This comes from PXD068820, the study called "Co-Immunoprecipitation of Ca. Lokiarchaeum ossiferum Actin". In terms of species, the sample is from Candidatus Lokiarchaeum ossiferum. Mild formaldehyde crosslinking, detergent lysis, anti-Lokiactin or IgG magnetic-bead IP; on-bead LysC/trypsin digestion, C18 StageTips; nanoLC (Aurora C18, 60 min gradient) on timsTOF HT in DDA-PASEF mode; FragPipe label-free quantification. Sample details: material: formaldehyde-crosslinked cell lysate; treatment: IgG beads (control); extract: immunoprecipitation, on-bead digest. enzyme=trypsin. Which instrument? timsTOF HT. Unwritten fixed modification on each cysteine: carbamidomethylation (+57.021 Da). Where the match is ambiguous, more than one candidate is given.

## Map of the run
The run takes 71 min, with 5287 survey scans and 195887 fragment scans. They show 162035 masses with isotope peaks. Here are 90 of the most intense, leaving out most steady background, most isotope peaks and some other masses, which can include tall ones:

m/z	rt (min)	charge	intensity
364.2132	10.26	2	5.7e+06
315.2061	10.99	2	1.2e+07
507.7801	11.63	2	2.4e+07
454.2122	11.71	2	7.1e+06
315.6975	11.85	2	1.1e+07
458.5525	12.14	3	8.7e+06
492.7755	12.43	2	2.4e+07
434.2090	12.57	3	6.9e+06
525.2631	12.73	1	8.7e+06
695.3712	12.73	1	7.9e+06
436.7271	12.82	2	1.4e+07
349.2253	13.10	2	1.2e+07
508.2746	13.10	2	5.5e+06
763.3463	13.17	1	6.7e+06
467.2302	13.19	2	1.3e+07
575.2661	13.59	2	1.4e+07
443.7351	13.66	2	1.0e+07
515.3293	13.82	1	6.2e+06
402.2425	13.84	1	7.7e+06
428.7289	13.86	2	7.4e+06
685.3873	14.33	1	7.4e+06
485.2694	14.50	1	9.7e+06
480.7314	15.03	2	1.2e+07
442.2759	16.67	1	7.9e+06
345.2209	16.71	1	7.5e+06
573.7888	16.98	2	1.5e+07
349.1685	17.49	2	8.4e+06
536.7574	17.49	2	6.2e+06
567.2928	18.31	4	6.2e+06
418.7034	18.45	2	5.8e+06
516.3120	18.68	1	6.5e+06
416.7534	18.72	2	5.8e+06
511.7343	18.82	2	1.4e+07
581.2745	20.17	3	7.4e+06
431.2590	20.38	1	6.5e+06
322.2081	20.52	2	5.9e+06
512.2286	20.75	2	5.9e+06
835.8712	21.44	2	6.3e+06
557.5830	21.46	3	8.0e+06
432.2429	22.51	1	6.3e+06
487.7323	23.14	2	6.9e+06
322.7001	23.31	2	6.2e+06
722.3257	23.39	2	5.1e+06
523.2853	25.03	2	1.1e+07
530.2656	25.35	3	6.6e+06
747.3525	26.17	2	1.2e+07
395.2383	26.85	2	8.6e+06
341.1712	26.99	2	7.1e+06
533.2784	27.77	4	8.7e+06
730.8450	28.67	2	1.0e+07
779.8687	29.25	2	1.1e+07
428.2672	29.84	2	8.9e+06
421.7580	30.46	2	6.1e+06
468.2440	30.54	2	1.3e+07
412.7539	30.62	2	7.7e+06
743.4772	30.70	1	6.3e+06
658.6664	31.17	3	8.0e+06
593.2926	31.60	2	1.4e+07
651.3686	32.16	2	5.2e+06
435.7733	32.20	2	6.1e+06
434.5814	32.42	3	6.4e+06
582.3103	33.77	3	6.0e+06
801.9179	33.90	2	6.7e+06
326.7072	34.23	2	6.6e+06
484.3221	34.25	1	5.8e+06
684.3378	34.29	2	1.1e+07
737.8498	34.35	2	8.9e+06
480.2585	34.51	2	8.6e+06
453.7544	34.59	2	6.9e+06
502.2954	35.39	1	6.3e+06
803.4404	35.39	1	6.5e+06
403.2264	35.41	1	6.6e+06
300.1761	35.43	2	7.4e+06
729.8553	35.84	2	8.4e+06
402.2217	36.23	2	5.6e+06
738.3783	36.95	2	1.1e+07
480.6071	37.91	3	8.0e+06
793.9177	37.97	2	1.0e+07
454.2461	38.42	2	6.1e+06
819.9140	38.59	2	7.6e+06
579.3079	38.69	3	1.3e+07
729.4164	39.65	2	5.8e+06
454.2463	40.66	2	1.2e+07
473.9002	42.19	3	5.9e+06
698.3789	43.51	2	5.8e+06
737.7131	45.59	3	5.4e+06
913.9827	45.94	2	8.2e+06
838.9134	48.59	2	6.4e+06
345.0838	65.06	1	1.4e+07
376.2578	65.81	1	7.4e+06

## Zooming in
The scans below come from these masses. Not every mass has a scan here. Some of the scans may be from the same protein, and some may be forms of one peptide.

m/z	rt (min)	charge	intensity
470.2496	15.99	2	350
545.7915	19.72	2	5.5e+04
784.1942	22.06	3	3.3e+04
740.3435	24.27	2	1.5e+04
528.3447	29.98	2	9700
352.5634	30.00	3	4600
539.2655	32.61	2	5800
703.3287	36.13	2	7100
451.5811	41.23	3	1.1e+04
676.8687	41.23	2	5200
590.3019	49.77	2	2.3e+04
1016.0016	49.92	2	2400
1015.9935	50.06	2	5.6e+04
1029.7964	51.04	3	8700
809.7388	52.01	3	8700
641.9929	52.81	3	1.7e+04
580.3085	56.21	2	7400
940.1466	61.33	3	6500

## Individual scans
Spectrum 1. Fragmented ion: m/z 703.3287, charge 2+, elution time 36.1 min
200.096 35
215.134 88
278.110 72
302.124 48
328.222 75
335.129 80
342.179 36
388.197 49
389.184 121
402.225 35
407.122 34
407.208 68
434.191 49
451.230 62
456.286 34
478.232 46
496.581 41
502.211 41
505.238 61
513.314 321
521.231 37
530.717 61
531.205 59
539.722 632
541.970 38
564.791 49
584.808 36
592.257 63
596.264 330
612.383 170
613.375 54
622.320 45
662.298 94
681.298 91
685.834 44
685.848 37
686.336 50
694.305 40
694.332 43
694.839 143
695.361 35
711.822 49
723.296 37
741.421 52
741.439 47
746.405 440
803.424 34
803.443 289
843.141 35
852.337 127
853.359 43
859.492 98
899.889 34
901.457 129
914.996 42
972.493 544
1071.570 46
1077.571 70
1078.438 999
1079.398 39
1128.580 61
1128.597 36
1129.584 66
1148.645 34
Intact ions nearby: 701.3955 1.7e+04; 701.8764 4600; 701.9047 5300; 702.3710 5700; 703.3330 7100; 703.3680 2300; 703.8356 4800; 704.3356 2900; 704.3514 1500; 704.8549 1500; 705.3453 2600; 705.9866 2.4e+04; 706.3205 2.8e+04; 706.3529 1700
Marked peaks: 592.257 y(5), 723.296 y(6), 852.337 y(7), 1078.438 y(9), 539.722 y(9)++, 596.264 y(10)++, 328.222 b(3), 530.717 y(9)-H2O++, 531.205 y(9)-NH3++
Sequence: TLLPEEMDENSK
Confidence in the match: 90%
Could also be: none
Source protein: Ribulose bisphosphate carboxylase large chain (NEF87_003640, A0ABY6HV16)

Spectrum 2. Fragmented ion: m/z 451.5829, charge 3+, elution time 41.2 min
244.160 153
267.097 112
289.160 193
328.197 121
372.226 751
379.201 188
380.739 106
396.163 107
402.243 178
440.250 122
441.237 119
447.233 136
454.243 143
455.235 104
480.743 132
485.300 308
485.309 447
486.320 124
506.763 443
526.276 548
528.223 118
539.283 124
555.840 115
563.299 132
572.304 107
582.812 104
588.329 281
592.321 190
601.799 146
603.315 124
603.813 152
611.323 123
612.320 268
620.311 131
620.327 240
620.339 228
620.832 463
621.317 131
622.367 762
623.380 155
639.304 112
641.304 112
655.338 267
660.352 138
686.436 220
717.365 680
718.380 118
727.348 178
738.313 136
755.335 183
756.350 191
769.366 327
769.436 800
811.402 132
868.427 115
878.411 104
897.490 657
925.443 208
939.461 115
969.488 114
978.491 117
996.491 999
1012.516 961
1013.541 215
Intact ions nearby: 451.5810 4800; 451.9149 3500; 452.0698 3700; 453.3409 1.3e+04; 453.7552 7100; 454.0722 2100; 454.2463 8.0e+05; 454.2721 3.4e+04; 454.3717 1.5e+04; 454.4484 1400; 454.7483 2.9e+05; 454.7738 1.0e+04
Marked peaks: 372.226 y(4), 485.309 y(5), 622.367 y(6), 769.436 y(7), 897.490 y(8), 1012.516 y(9), 506.763 y(9)++, 563.299 y(10)++, 620.327 y(12)++, 868.427 b(8), 603.813 b(12)++, 582.812 y(11)-H2O++, 611.323 y(12)-H2O++, 455.235 FHIG internal, 526.276 QFHI internal
Sequence: LGGIDQFHIGAPK
Confidence in the match: 99%
Could also be: none
Source protein: Ribulose bisphosphate carboxylase large chain (NEF87_003640, A0ABY6HV16)

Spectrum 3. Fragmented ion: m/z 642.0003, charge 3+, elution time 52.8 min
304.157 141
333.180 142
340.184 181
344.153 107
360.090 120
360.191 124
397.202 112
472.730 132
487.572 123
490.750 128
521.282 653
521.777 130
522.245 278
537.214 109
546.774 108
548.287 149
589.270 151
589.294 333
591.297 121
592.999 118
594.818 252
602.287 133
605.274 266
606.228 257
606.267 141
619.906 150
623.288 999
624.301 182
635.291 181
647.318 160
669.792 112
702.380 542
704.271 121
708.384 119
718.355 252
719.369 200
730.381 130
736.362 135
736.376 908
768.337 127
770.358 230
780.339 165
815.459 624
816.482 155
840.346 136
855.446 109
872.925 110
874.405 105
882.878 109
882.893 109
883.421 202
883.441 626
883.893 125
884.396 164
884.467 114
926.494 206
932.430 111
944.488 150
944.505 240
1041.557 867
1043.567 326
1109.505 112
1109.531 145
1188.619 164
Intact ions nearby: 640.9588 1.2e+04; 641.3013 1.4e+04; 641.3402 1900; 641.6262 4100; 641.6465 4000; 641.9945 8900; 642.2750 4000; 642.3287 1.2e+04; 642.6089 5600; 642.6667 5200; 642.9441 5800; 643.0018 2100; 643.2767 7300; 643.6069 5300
Marked peaks: 304.157 y(2), 589.294 y(5), 702.380 y(6), 815.459 y(7), 944.505 y(8), 1041.557 y(9), 521.282 y(9)++, 1188.619 y(10), 594.818 y(10)++, 522.245 b(6), 623.288 b(7), 736.376 b(8), 883.441 b(9), 490.750 b(10)++, 1109.531 b(11), 344.153 y(3)-NH3, 926.494 y(8)-H2O, 605.274 b(7)-H2O, 606.267 b(7)-NH3, 718.355 b(8)-H2O, 855.446 a(9), 340.184 PEL internal
Sequence: AGHGAQTIFPELIIDGER
Confidence in the match: 99%
Could also be: none
Source protein: Ribulose bisphosphate carboxylase large chain (NEF87_003640, A0ABY6HV16)

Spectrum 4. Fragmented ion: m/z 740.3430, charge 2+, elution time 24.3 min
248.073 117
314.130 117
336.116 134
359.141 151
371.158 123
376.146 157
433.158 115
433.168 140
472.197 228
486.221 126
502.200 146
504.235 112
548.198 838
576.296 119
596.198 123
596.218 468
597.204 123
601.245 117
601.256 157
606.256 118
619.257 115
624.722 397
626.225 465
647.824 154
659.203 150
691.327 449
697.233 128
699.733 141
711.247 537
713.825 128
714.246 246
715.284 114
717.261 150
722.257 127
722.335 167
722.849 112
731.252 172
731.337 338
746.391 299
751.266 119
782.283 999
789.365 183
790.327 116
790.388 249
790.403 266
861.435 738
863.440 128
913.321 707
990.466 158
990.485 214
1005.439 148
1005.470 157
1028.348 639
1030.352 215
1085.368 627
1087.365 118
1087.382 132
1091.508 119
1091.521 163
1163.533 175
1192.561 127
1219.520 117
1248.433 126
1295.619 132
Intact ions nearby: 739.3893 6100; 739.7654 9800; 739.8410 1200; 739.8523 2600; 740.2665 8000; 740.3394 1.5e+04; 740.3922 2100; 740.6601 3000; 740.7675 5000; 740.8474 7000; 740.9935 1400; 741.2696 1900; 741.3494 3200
Marked peaks: 746.391 y(7), 1005.470 y(10), 1163.533 y(12), 715.284 b(8)-H2O, 731.337 parent-NH3++
Sequence: DSISAGDSPQVAM(ox)GK with an M+1 precursor
Confidence in the match: 45%
Could also be: something else - 55%
Source protein: Ribulose bisphosphate carboxylase large chain (NEF87_003640, A0ABY6HV16), if the peptide is right

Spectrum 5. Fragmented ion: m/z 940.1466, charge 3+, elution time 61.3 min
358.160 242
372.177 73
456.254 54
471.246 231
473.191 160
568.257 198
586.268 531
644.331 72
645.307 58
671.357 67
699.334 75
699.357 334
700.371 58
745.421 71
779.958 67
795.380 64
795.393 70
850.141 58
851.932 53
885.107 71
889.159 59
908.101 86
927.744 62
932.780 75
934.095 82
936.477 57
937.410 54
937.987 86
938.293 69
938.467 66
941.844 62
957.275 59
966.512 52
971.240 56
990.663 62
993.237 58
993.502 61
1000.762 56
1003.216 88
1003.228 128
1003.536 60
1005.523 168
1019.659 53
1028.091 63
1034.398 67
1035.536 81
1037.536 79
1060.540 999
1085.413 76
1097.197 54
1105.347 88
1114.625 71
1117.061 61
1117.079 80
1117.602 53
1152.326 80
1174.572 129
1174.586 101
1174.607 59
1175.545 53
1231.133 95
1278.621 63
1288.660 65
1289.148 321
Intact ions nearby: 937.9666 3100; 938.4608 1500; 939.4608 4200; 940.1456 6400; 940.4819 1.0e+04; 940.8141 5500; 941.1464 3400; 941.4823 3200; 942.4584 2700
Marked peaks: 745.421 y(7), 1060.540 y(20)++, 1117.079 y(21)++, 1174.586 y(22)++, 1231.133 y(23)++, 1288.660 y(24)++, 358.160 b(3), 471.246 b(4), 586.268 b(5), 699.357 b(6), 568.257 b(5)-H2O, 671.357 a(6), 473.191 EDID internal
Sequence: LEDIDIPDDFANSFIGPTIGNEGIKK
Confidence in the match: 60%
Could also be: something else - 40%
Source protein: Ribulose bisphosphate carboxylase large chain (NEF87_003640, A0ABY6HV16), if the peptide is right

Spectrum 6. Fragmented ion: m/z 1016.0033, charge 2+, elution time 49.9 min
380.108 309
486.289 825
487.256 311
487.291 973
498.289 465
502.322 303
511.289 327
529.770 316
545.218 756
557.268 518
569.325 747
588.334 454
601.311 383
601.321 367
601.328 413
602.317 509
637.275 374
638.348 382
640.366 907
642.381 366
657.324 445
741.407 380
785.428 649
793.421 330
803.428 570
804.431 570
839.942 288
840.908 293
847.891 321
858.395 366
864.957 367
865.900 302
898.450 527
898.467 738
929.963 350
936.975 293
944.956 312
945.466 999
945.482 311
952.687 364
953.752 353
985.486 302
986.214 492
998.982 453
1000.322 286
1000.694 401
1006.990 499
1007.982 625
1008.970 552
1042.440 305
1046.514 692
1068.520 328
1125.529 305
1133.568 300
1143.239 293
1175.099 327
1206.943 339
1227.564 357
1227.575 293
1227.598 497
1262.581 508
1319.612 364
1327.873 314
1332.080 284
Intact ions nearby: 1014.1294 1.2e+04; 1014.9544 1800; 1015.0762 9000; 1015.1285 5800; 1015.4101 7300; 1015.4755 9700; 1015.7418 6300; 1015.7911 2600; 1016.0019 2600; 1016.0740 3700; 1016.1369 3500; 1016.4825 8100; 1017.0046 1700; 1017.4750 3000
Marked peaks: 486.289 y(4), 601.321 y(5), 945.466 y(8), 1046.514 y(9), 1133.568 y(10), 1262.581 y(11), 944.956 y(17)++, 498.289 b(5), 569.325 b(6), 640.366 b(7), 898.450 b(9), 985.486 b(10), 1068.520 b(11)-H2O, 1125.529 b(12)-H2O, 1006.990 parent-H2O++
Sequence: AALEIAAEESTGTWDPELK
Confidence in the match: 99%
Could also be: none
Source protein: Ribulose bisphosphate carboxylase large chain (NEF87_003640, A0ABY6HV16)

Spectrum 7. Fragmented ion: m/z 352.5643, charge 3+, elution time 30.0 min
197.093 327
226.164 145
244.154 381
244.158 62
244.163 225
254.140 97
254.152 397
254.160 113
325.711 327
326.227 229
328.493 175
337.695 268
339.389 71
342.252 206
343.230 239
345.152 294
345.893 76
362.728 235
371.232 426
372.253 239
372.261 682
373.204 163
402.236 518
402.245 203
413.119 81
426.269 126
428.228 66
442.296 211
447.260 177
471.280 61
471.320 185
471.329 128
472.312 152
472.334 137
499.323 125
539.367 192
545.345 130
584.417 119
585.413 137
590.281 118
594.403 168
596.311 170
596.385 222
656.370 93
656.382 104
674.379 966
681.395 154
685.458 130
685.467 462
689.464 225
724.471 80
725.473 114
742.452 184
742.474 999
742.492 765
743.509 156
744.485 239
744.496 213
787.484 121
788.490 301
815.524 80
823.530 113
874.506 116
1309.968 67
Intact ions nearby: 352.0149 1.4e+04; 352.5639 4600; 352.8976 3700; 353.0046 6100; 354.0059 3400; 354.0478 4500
Marked peaks: 244.163 y(2), 372.261 y(3), 471.329 y(4), 584.417 y(5), 685.458 y(6), 343.230 y(6)++, 742.474 y(7), 371.232 b(4), 724.471 y(7)-H2O, 823.530 y(8)-H2O
Sequence: ITVGTIVKPK
Confidence in the match: 99%
Could also be: none
Source protein: Ribulose bisphosphate carboxylase large chain (NEF87_003640, A0ABY6HV16)

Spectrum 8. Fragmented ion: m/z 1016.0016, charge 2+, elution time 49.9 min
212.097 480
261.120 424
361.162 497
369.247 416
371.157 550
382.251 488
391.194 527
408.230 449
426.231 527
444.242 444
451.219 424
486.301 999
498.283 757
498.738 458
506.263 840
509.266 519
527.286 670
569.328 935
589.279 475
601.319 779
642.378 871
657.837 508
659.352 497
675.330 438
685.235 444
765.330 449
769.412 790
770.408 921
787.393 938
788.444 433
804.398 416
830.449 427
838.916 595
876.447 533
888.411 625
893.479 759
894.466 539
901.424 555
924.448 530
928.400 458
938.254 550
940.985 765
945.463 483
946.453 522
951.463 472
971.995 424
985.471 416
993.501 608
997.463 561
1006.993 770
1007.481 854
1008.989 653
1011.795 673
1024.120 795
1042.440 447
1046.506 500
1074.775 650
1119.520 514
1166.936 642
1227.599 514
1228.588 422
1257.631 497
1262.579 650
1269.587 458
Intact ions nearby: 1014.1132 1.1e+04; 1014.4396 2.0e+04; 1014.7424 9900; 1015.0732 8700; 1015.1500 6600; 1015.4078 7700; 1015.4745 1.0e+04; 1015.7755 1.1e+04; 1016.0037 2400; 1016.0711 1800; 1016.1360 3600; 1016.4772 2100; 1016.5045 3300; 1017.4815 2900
Same precursor as scan 6 and at about the same time. Shared peaks include scan 6's b(5), b(6), b(10), y(4), y(5), y(8), y(9) and y(11).
Marked peaks: 486.301 y(4), 601.319 y(5), 787.393 y(6), 945.463 y(8), 1046.506 y(9), 1262.579 y(11), 888.411 y(16)++, 498.283 b(5), 569.328 b(6), 769.412 b(8), 985.471 b(10), 1006.993 parent-H2O++, 1007.481 parent-NH3++
Sequence: AALEIAAEESTGTWDPELK
Confidence in the match: 98%
Could also be: none
Source protein: Ribulose bisphosphate carboxylase large chain (NEF87_003640, A0ABY6HV16)

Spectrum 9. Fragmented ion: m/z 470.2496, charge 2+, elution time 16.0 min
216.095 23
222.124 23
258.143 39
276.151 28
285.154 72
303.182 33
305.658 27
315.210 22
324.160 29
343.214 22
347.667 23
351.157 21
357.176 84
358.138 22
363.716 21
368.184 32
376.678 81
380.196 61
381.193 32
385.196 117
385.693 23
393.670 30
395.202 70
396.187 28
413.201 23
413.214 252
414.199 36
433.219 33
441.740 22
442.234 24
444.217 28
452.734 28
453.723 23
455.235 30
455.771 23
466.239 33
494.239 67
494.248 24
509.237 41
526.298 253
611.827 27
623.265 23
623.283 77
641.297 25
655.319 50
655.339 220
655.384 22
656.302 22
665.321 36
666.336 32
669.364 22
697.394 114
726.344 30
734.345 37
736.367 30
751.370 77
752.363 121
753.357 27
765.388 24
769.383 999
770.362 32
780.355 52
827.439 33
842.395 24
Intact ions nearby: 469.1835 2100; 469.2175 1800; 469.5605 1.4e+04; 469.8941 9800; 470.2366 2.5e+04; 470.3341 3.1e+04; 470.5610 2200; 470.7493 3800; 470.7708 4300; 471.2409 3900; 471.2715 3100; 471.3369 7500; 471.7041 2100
Marked peaks: 276.151 y(2), 413.214 y(3), 526.298 y(4), 655.339 y(5), 769.383 y(6), 385.196 y(6)++, 441.740 y(7)++, 285.154 b(3), 414.199 b(4), 258.143 y(2)-H2O, 395.202 y(3)-H2O, 751.370 y(6)-H2O, 752.363 y(6)-NH3, 376.678 y(6)-NH3++, 433.219 y(7)-NH3++, 396.187 b(4)-H2O, 324.160 b(6)-NH3++, 357.176 INE internal, 494.239 NEIH internal, 509.237 EIHE internal
Sequence: GINEIHEK
Confidence in the match: 99%
Could also be: none
Source protein: Ribulose bisphosphate carboxylase large chain (NEF87_003640, A0ABY6HV16)

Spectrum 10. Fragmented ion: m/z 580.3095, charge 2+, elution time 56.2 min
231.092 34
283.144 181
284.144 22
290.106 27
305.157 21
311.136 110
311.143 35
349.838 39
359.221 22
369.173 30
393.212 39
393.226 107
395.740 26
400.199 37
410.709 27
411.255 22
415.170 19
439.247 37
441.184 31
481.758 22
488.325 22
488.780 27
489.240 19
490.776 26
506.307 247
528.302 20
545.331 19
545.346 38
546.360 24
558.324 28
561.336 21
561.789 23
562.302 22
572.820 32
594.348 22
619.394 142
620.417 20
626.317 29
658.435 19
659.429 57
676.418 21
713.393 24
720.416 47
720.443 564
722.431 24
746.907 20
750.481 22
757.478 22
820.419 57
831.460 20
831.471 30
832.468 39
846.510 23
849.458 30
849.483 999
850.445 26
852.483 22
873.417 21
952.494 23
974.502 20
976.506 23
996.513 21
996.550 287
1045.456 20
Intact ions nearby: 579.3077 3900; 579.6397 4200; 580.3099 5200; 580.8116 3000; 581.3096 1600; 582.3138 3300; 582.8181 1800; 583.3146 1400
Marked peaks: 393.226 y(3), 506.307 y(4), 619.394 y(5), 720.443 y(6), 849.483 y(7), 996.550 y(8), 311.136 b(2), 305.157 y(2)-NH3, 831.471 y(7)-H2O, 832.468 y(7)-NH3, 820.419 b(7)-H2O, 283.144 a(2)
Sequence: YFETLLAFR
Confidence in the match: 99%
Could also be: none
Source protein: Ribulose bisphosphate carboxylase large chain (NEF87_003640, A0ABY6HV16)

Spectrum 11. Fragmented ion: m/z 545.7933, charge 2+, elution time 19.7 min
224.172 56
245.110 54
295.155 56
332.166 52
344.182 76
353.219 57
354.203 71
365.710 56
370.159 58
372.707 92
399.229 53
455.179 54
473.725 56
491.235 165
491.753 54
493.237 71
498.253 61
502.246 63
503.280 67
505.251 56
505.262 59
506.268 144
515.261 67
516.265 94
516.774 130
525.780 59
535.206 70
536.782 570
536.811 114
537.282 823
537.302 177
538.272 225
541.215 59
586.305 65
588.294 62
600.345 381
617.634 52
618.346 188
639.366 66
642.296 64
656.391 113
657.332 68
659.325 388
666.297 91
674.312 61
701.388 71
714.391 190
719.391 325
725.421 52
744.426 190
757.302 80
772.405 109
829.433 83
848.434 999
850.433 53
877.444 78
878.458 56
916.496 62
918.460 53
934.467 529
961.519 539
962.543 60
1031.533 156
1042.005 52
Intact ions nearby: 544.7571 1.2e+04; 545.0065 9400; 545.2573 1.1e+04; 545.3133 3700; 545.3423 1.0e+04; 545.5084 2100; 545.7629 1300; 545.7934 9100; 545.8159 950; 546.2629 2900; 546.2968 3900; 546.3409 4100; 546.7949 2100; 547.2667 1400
Marked peaks: -
Sequence: no peptide assigned

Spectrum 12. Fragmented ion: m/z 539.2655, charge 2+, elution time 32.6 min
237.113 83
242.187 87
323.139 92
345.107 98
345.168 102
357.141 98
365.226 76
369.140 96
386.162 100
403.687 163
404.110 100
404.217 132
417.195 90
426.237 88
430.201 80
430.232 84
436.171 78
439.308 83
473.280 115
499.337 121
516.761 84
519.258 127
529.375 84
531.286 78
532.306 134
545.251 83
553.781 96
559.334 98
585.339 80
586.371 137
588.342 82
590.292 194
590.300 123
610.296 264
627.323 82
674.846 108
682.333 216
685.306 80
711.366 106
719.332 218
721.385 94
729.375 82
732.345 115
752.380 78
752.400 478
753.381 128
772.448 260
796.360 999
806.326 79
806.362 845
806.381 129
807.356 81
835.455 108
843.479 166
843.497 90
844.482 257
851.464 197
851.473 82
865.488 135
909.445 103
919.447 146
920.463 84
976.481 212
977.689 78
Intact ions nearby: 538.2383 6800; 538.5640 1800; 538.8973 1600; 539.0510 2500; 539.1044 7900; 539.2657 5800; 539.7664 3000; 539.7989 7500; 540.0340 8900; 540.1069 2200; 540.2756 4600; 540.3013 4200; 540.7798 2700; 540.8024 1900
Marked peaks: 519.258 y(4), 590.292 y(5), 719.332 y(6), 806.362 y(7), 403.687 y(7)++, 919.447 y(8), 976.481 y(9)
Sequence: TGLSEADWAK
Confidence in the match: 99%
Could also be: none
Source protein: Ribulose bisphosphate carboxylase large chain (NEF87_003640, A0ABY6HV16)

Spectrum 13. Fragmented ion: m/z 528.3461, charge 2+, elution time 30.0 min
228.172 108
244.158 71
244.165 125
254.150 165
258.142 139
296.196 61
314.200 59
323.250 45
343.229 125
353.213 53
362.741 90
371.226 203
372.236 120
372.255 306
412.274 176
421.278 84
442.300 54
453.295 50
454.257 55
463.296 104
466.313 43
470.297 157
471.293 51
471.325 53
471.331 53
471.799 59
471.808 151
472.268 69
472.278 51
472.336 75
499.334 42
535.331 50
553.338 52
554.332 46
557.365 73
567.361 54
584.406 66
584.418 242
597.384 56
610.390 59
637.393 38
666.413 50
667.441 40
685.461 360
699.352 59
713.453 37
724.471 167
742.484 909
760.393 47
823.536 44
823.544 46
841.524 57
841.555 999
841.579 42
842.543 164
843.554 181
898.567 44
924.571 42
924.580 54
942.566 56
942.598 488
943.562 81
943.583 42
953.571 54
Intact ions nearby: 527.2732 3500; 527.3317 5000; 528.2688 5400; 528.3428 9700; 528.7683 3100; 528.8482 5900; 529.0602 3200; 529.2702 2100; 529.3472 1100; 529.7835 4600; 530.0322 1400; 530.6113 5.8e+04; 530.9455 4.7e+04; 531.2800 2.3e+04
The same neutral mass as scan 7, in a different charge state and at about the same time. Recurring here: scan 7's b(4), y(2), y(3), y(4), y(5), y(6), y(6)++ and y(7).
Marked peaks: 244.165 y(2), 372.255 y(3), 471.331 y(4), 584.418 y(5), 685.461 y(6), 343.229 y(6)++, 742.484 y(7), 841.555 y(8), 421.278 y(8)++, 942.598 y(9), 471.799 y(9)++, 371.226 b(4), 472.278 b(5), 667.441 y(6)-H2O, 724.471 y(7)-H2O, 362.741 y(7)-H2O++, 823.536 y(8)-H2O, 412.274 y(8)-H2O++, 924.580 y(9)-H2O, 463.296 y(9)-NH3++, 296.196 b(3)-H2O, 353.213 b(4)-H2O, 454.257 b(5)-H2O, 567.361 b(6)-H2O, 666.413 b(7)-H2O, 228.172 VK internal, 442.300 TIVK internal
Sequence: ITVGTIVKPK
Confidence in the match: 99%
Could also be: none
Source protein: Ribulose bisphosphate carboxylase large chain (NEF87_003640, A0ABY6HV16)

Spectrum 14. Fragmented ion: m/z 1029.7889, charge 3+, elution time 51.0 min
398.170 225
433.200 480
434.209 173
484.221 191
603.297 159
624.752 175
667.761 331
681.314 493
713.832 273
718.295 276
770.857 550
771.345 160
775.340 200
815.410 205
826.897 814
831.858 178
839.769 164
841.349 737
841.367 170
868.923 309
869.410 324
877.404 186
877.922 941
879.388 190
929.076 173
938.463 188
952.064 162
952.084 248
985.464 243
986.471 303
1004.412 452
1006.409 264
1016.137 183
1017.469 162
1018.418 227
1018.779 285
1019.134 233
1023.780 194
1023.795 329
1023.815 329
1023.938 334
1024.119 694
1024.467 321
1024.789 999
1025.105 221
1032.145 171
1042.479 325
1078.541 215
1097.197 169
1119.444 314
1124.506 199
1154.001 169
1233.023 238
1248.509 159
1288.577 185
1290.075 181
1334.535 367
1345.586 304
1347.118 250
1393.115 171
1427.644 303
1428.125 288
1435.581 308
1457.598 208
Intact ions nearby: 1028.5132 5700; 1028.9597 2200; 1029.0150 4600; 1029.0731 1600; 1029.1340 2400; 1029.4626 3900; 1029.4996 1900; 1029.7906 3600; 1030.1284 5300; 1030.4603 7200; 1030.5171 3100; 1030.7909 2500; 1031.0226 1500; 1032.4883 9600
Marked peaks: 433.200 y(3), 681.314 y(5), 841.349 y(6), 1004.412 y(7), 1119.444 y(8), 1334.535 y(10), 667.761 y(10)++, 1435.581 y(11), 718.295 y(11)++, 831.858 y(13)++, 1288.577 y(21)++, 1345.586 y(23)++, 398.170 b(3), 938.463 b(9), 826.897 b(15)++, 877.404 b(16)++, 1042.479 b(19)++, 1023.780 parent-H2O+++, 1024.119 parent-NH3+++
Sequence: SFYGGLDVVKDDENLTSQDYCTFEER
Confidence in the match: 90%
Could also be: none
Source protein: Ribulose bisphosphate carboxylase large chain (NEF87_003640, A0ABY6HV16)

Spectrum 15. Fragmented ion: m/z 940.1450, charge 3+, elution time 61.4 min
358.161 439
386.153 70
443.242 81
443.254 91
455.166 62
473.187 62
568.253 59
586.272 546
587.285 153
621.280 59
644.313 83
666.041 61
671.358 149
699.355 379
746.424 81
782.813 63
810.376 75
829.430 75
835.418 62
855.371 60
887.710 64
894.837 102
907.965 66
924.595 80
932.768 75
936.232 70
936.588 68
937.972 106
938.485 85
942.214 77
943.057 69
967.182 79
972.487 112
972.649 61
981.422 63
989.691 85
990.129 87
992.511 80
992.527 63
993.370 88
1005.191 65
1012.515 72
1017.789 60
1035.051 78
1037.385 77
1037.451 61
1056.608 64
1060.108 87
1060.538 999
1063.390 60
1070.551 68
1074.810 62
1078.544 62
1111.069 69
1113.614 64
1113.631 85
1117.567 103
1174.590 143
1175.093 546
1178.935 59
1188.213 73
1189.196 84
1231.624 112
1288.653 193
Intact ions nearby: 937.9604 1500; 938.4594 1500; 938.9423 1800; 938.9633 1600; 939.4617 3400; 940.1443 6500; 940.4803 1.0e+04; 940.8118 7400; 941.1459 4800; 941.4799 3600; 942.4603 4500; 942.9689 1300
Marked peaks: 1056.608 y(10), 1113.631 y(11), 1060.538 y(20)++, 1174.590 y(22)++, 1288.653 y(24)++, 358.161 b(3), 586.272 b(5), 699.355 b(6), 568.253 b(5)-H2O, 671.358 a(6), 473.187 EDID internal
Sequence: LEDIDIPDDFANSFIGPTIGNEGIKK
Confidence in the match: 90%
Could also be: none
Source protein: Ribulose bisphosphate carboxylase large chain (NEF87_003640, A0ABY6HV16)

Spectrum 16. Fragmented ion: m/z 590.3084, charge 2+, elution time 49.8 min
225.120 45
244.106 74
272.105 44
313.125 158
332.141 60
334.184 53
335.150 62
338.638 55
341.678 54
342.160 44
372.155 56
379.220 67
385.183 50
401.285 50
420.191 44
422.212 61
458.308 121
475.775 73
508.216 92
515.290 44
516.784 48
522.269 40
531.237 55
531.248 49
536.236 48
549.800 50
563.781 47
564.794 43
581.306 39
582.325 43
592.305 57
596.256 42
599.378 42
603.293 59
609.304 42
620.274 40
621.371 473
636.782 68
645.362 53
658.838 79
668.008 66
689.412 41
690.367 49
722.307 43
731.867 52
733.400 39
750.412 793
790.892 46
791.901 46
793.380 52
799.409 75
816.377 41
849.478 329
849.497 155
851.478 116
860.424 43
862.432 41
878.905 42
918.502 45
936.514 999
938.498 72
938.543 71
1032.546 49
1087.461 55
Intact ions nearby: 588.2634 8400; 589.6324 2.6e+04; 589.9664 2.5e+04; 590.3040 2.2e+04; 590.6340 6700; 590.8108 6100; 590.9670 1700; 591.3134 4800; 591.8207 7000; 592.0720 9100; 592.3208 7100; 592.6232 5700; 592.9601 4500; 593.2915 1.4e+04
Marked peaks: 401.285 y(3), 458.308 y(4), 621.371 y(5), 750.412 y(6), 849.478 y(7), 936.514 y(8), 244.106 b(2), 722.307 b(6), 918.502 y(8)-H2O, 313.125 b(3)-H2O, 581.306 parent-H2O++
Sequence: GWSVEYGLLR
Confidence in the match: 99%
Could also be: none
Source protein: Ribulose bisphosphate carboxylase large chain (NEF87_003640, A0ABY6HV16)

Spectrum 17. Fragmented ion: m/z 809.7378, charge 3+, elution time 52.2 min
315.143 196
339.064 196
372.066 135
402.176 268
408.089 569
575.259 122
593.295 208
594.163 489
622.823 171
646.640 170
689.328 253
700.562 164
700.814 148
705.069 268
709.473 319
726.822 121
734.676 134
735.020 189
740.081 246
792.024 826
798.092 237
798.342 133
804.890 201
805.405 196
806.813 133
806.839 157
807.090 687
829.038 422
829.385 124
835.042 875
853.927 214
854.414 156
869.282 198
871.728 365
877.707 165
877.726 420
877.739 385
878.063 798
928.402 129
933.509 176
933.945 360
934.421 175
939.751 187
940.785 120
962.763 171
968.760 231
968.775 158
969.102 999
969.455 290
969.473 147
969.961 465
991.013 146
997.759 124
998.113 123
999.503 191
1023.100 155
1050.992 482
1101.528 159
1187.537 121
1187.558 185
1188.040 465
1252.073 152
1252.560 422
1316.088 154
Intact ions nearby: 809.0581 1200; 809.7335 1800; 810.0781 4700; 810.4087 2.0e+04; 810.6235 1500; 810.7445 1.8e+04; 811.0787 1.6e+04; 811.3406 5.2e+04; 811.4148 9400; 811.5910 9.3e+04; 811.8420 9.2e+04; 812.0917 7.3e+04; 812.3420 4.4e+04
Marked peaks: -
Sequence: no peptide assigned

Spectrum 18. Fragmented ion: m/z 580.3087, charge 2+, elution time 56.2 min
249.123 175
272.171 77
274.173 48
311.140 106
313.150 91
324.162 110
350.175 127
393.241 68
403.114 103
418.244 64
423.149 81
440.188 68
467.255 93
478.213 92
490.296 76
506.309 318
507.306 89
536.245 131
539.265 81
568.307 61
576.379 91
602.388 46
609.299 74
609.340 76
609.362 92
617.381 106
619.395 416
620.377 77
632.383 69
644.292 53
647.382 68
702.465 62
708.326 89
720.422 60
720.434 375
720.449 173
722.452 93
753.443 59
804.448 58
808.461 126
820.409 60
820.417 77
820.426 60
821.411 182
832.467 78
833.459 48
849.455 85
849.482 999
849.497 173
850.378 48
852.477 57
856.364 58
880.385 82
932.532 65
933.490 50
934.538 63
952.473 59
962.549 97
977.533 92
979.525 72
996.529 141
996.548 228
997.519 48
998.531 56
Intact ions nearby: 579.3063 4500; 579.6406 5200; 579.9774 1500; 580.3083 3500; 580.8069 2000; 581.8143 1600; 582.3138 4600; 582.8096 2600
The same precursor as scan 10 and at about the same time. Recurring here: that scan's b(2), y(4), y(5), y(6), y(7) and y(8).
Marked peaks: 506.309 y(4), 619.395 y(5), 720.434 y(6), 849.482 y(7), 996.548 y(8), 311.140 b(2), 440.188 b(3), 832.467 y(7)-NH3, 979.525 y(8)-NH3, 820.426 b(7)-H2O
Sequence: YFETLLAFR
Confidence in the match: 99%
Could also be: none
Source protein: Ribulose bisphosphate carboxylase large chain (NEF87_003640, A0ABY6HV16)

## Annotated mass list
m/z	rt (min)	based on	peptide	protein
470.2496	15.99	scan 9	GINEIHEK	Ribulose bisphosphate carboxylase large chain (A0ABY6HV16)
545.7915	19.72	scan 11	unknown	-
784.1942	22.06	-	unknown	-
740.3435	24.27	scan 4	DSISAGDSPQVAM(ox)GK with an M+1 precursor (only a guess)	Ribulose bisphosphate carboxylase large chain (A0ABY6HV16), if the peptide is right
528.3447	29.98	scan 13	ITVGTIVKPK	Ribulose bisphosphate carboxylase large chain (A0ABY6HV16)
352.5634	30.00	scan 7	ITVGTIVKPK	Ribulose bisphosphate carboxylase large chain (A0ABY6HV16)
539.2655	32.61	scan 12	TGLSEADWAK	Ribulose bisphosphate carboxylase large chain (A0ABY6HV16)
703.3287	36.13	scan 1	TLLPEEMDENSK	Ribulose bisphosphate carboxylase large chain (A0ABY6HV16)
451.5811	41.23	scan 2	LGGIDQFHIGAPK	Ribulose bisphosphate carboxylase large chain (A0ABY6HV16)
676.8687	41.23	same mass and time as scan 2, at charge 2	LGGIDQFHIGAPK	Ribulose bisphosphate carboxylase large chain (A0ABY6HV16)
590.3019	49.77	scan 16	GWSVEYGLLR	Ribulose bisphosphate carboxylase large chain (A0ABY6HV16)
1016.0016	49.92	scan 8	AALEIAAEESTGTWDPELK	Ribulose bisphosphate carboxylase large chain (A0ABY6HV16)
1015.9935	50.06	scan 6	AALEIAAEESTGTWDPELK	Ribulose bisphosphate carboxylase large chain (A0ABY6HV16)
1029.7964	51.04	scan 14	SFYGGLDVVKDDENLTSQDYCTFEER	Ribulose bisphosphate carboxylase large chain (A0ABY6HV16)
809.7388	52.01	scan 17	unknown	-
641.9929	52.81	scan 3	AGHGAQTIFPELIIDGER	Ribulose bisphosphate carboxylase large chain (A0ABY6HV16)
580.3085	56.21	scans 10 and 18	YFETLLAFR	Ribulose bisphosphate carboxylase large chain (A0ABY6HV16)
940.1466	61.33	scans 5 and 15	LEDIDIPDDFANSFIGPTIGNEGIKK	Ribulose bisphosphate carboxylase large chain (A0ABY6HV16)

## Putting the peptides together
- Scans 1, 2, 3, 6, 7, 8, 9, 10, 12, 13, 14, 15, 16 and 18: 11 peptides of Ribulose bisphosphate carboxylase large chain (NEF87_003640, A0ABY6HV16). These scans cover residues 79-119, 176-201, 207-226, 231-256, 263-270, 333-350, 368-380 and 480-488 of its 555 residues. Scans 4 and 5 may belong here too.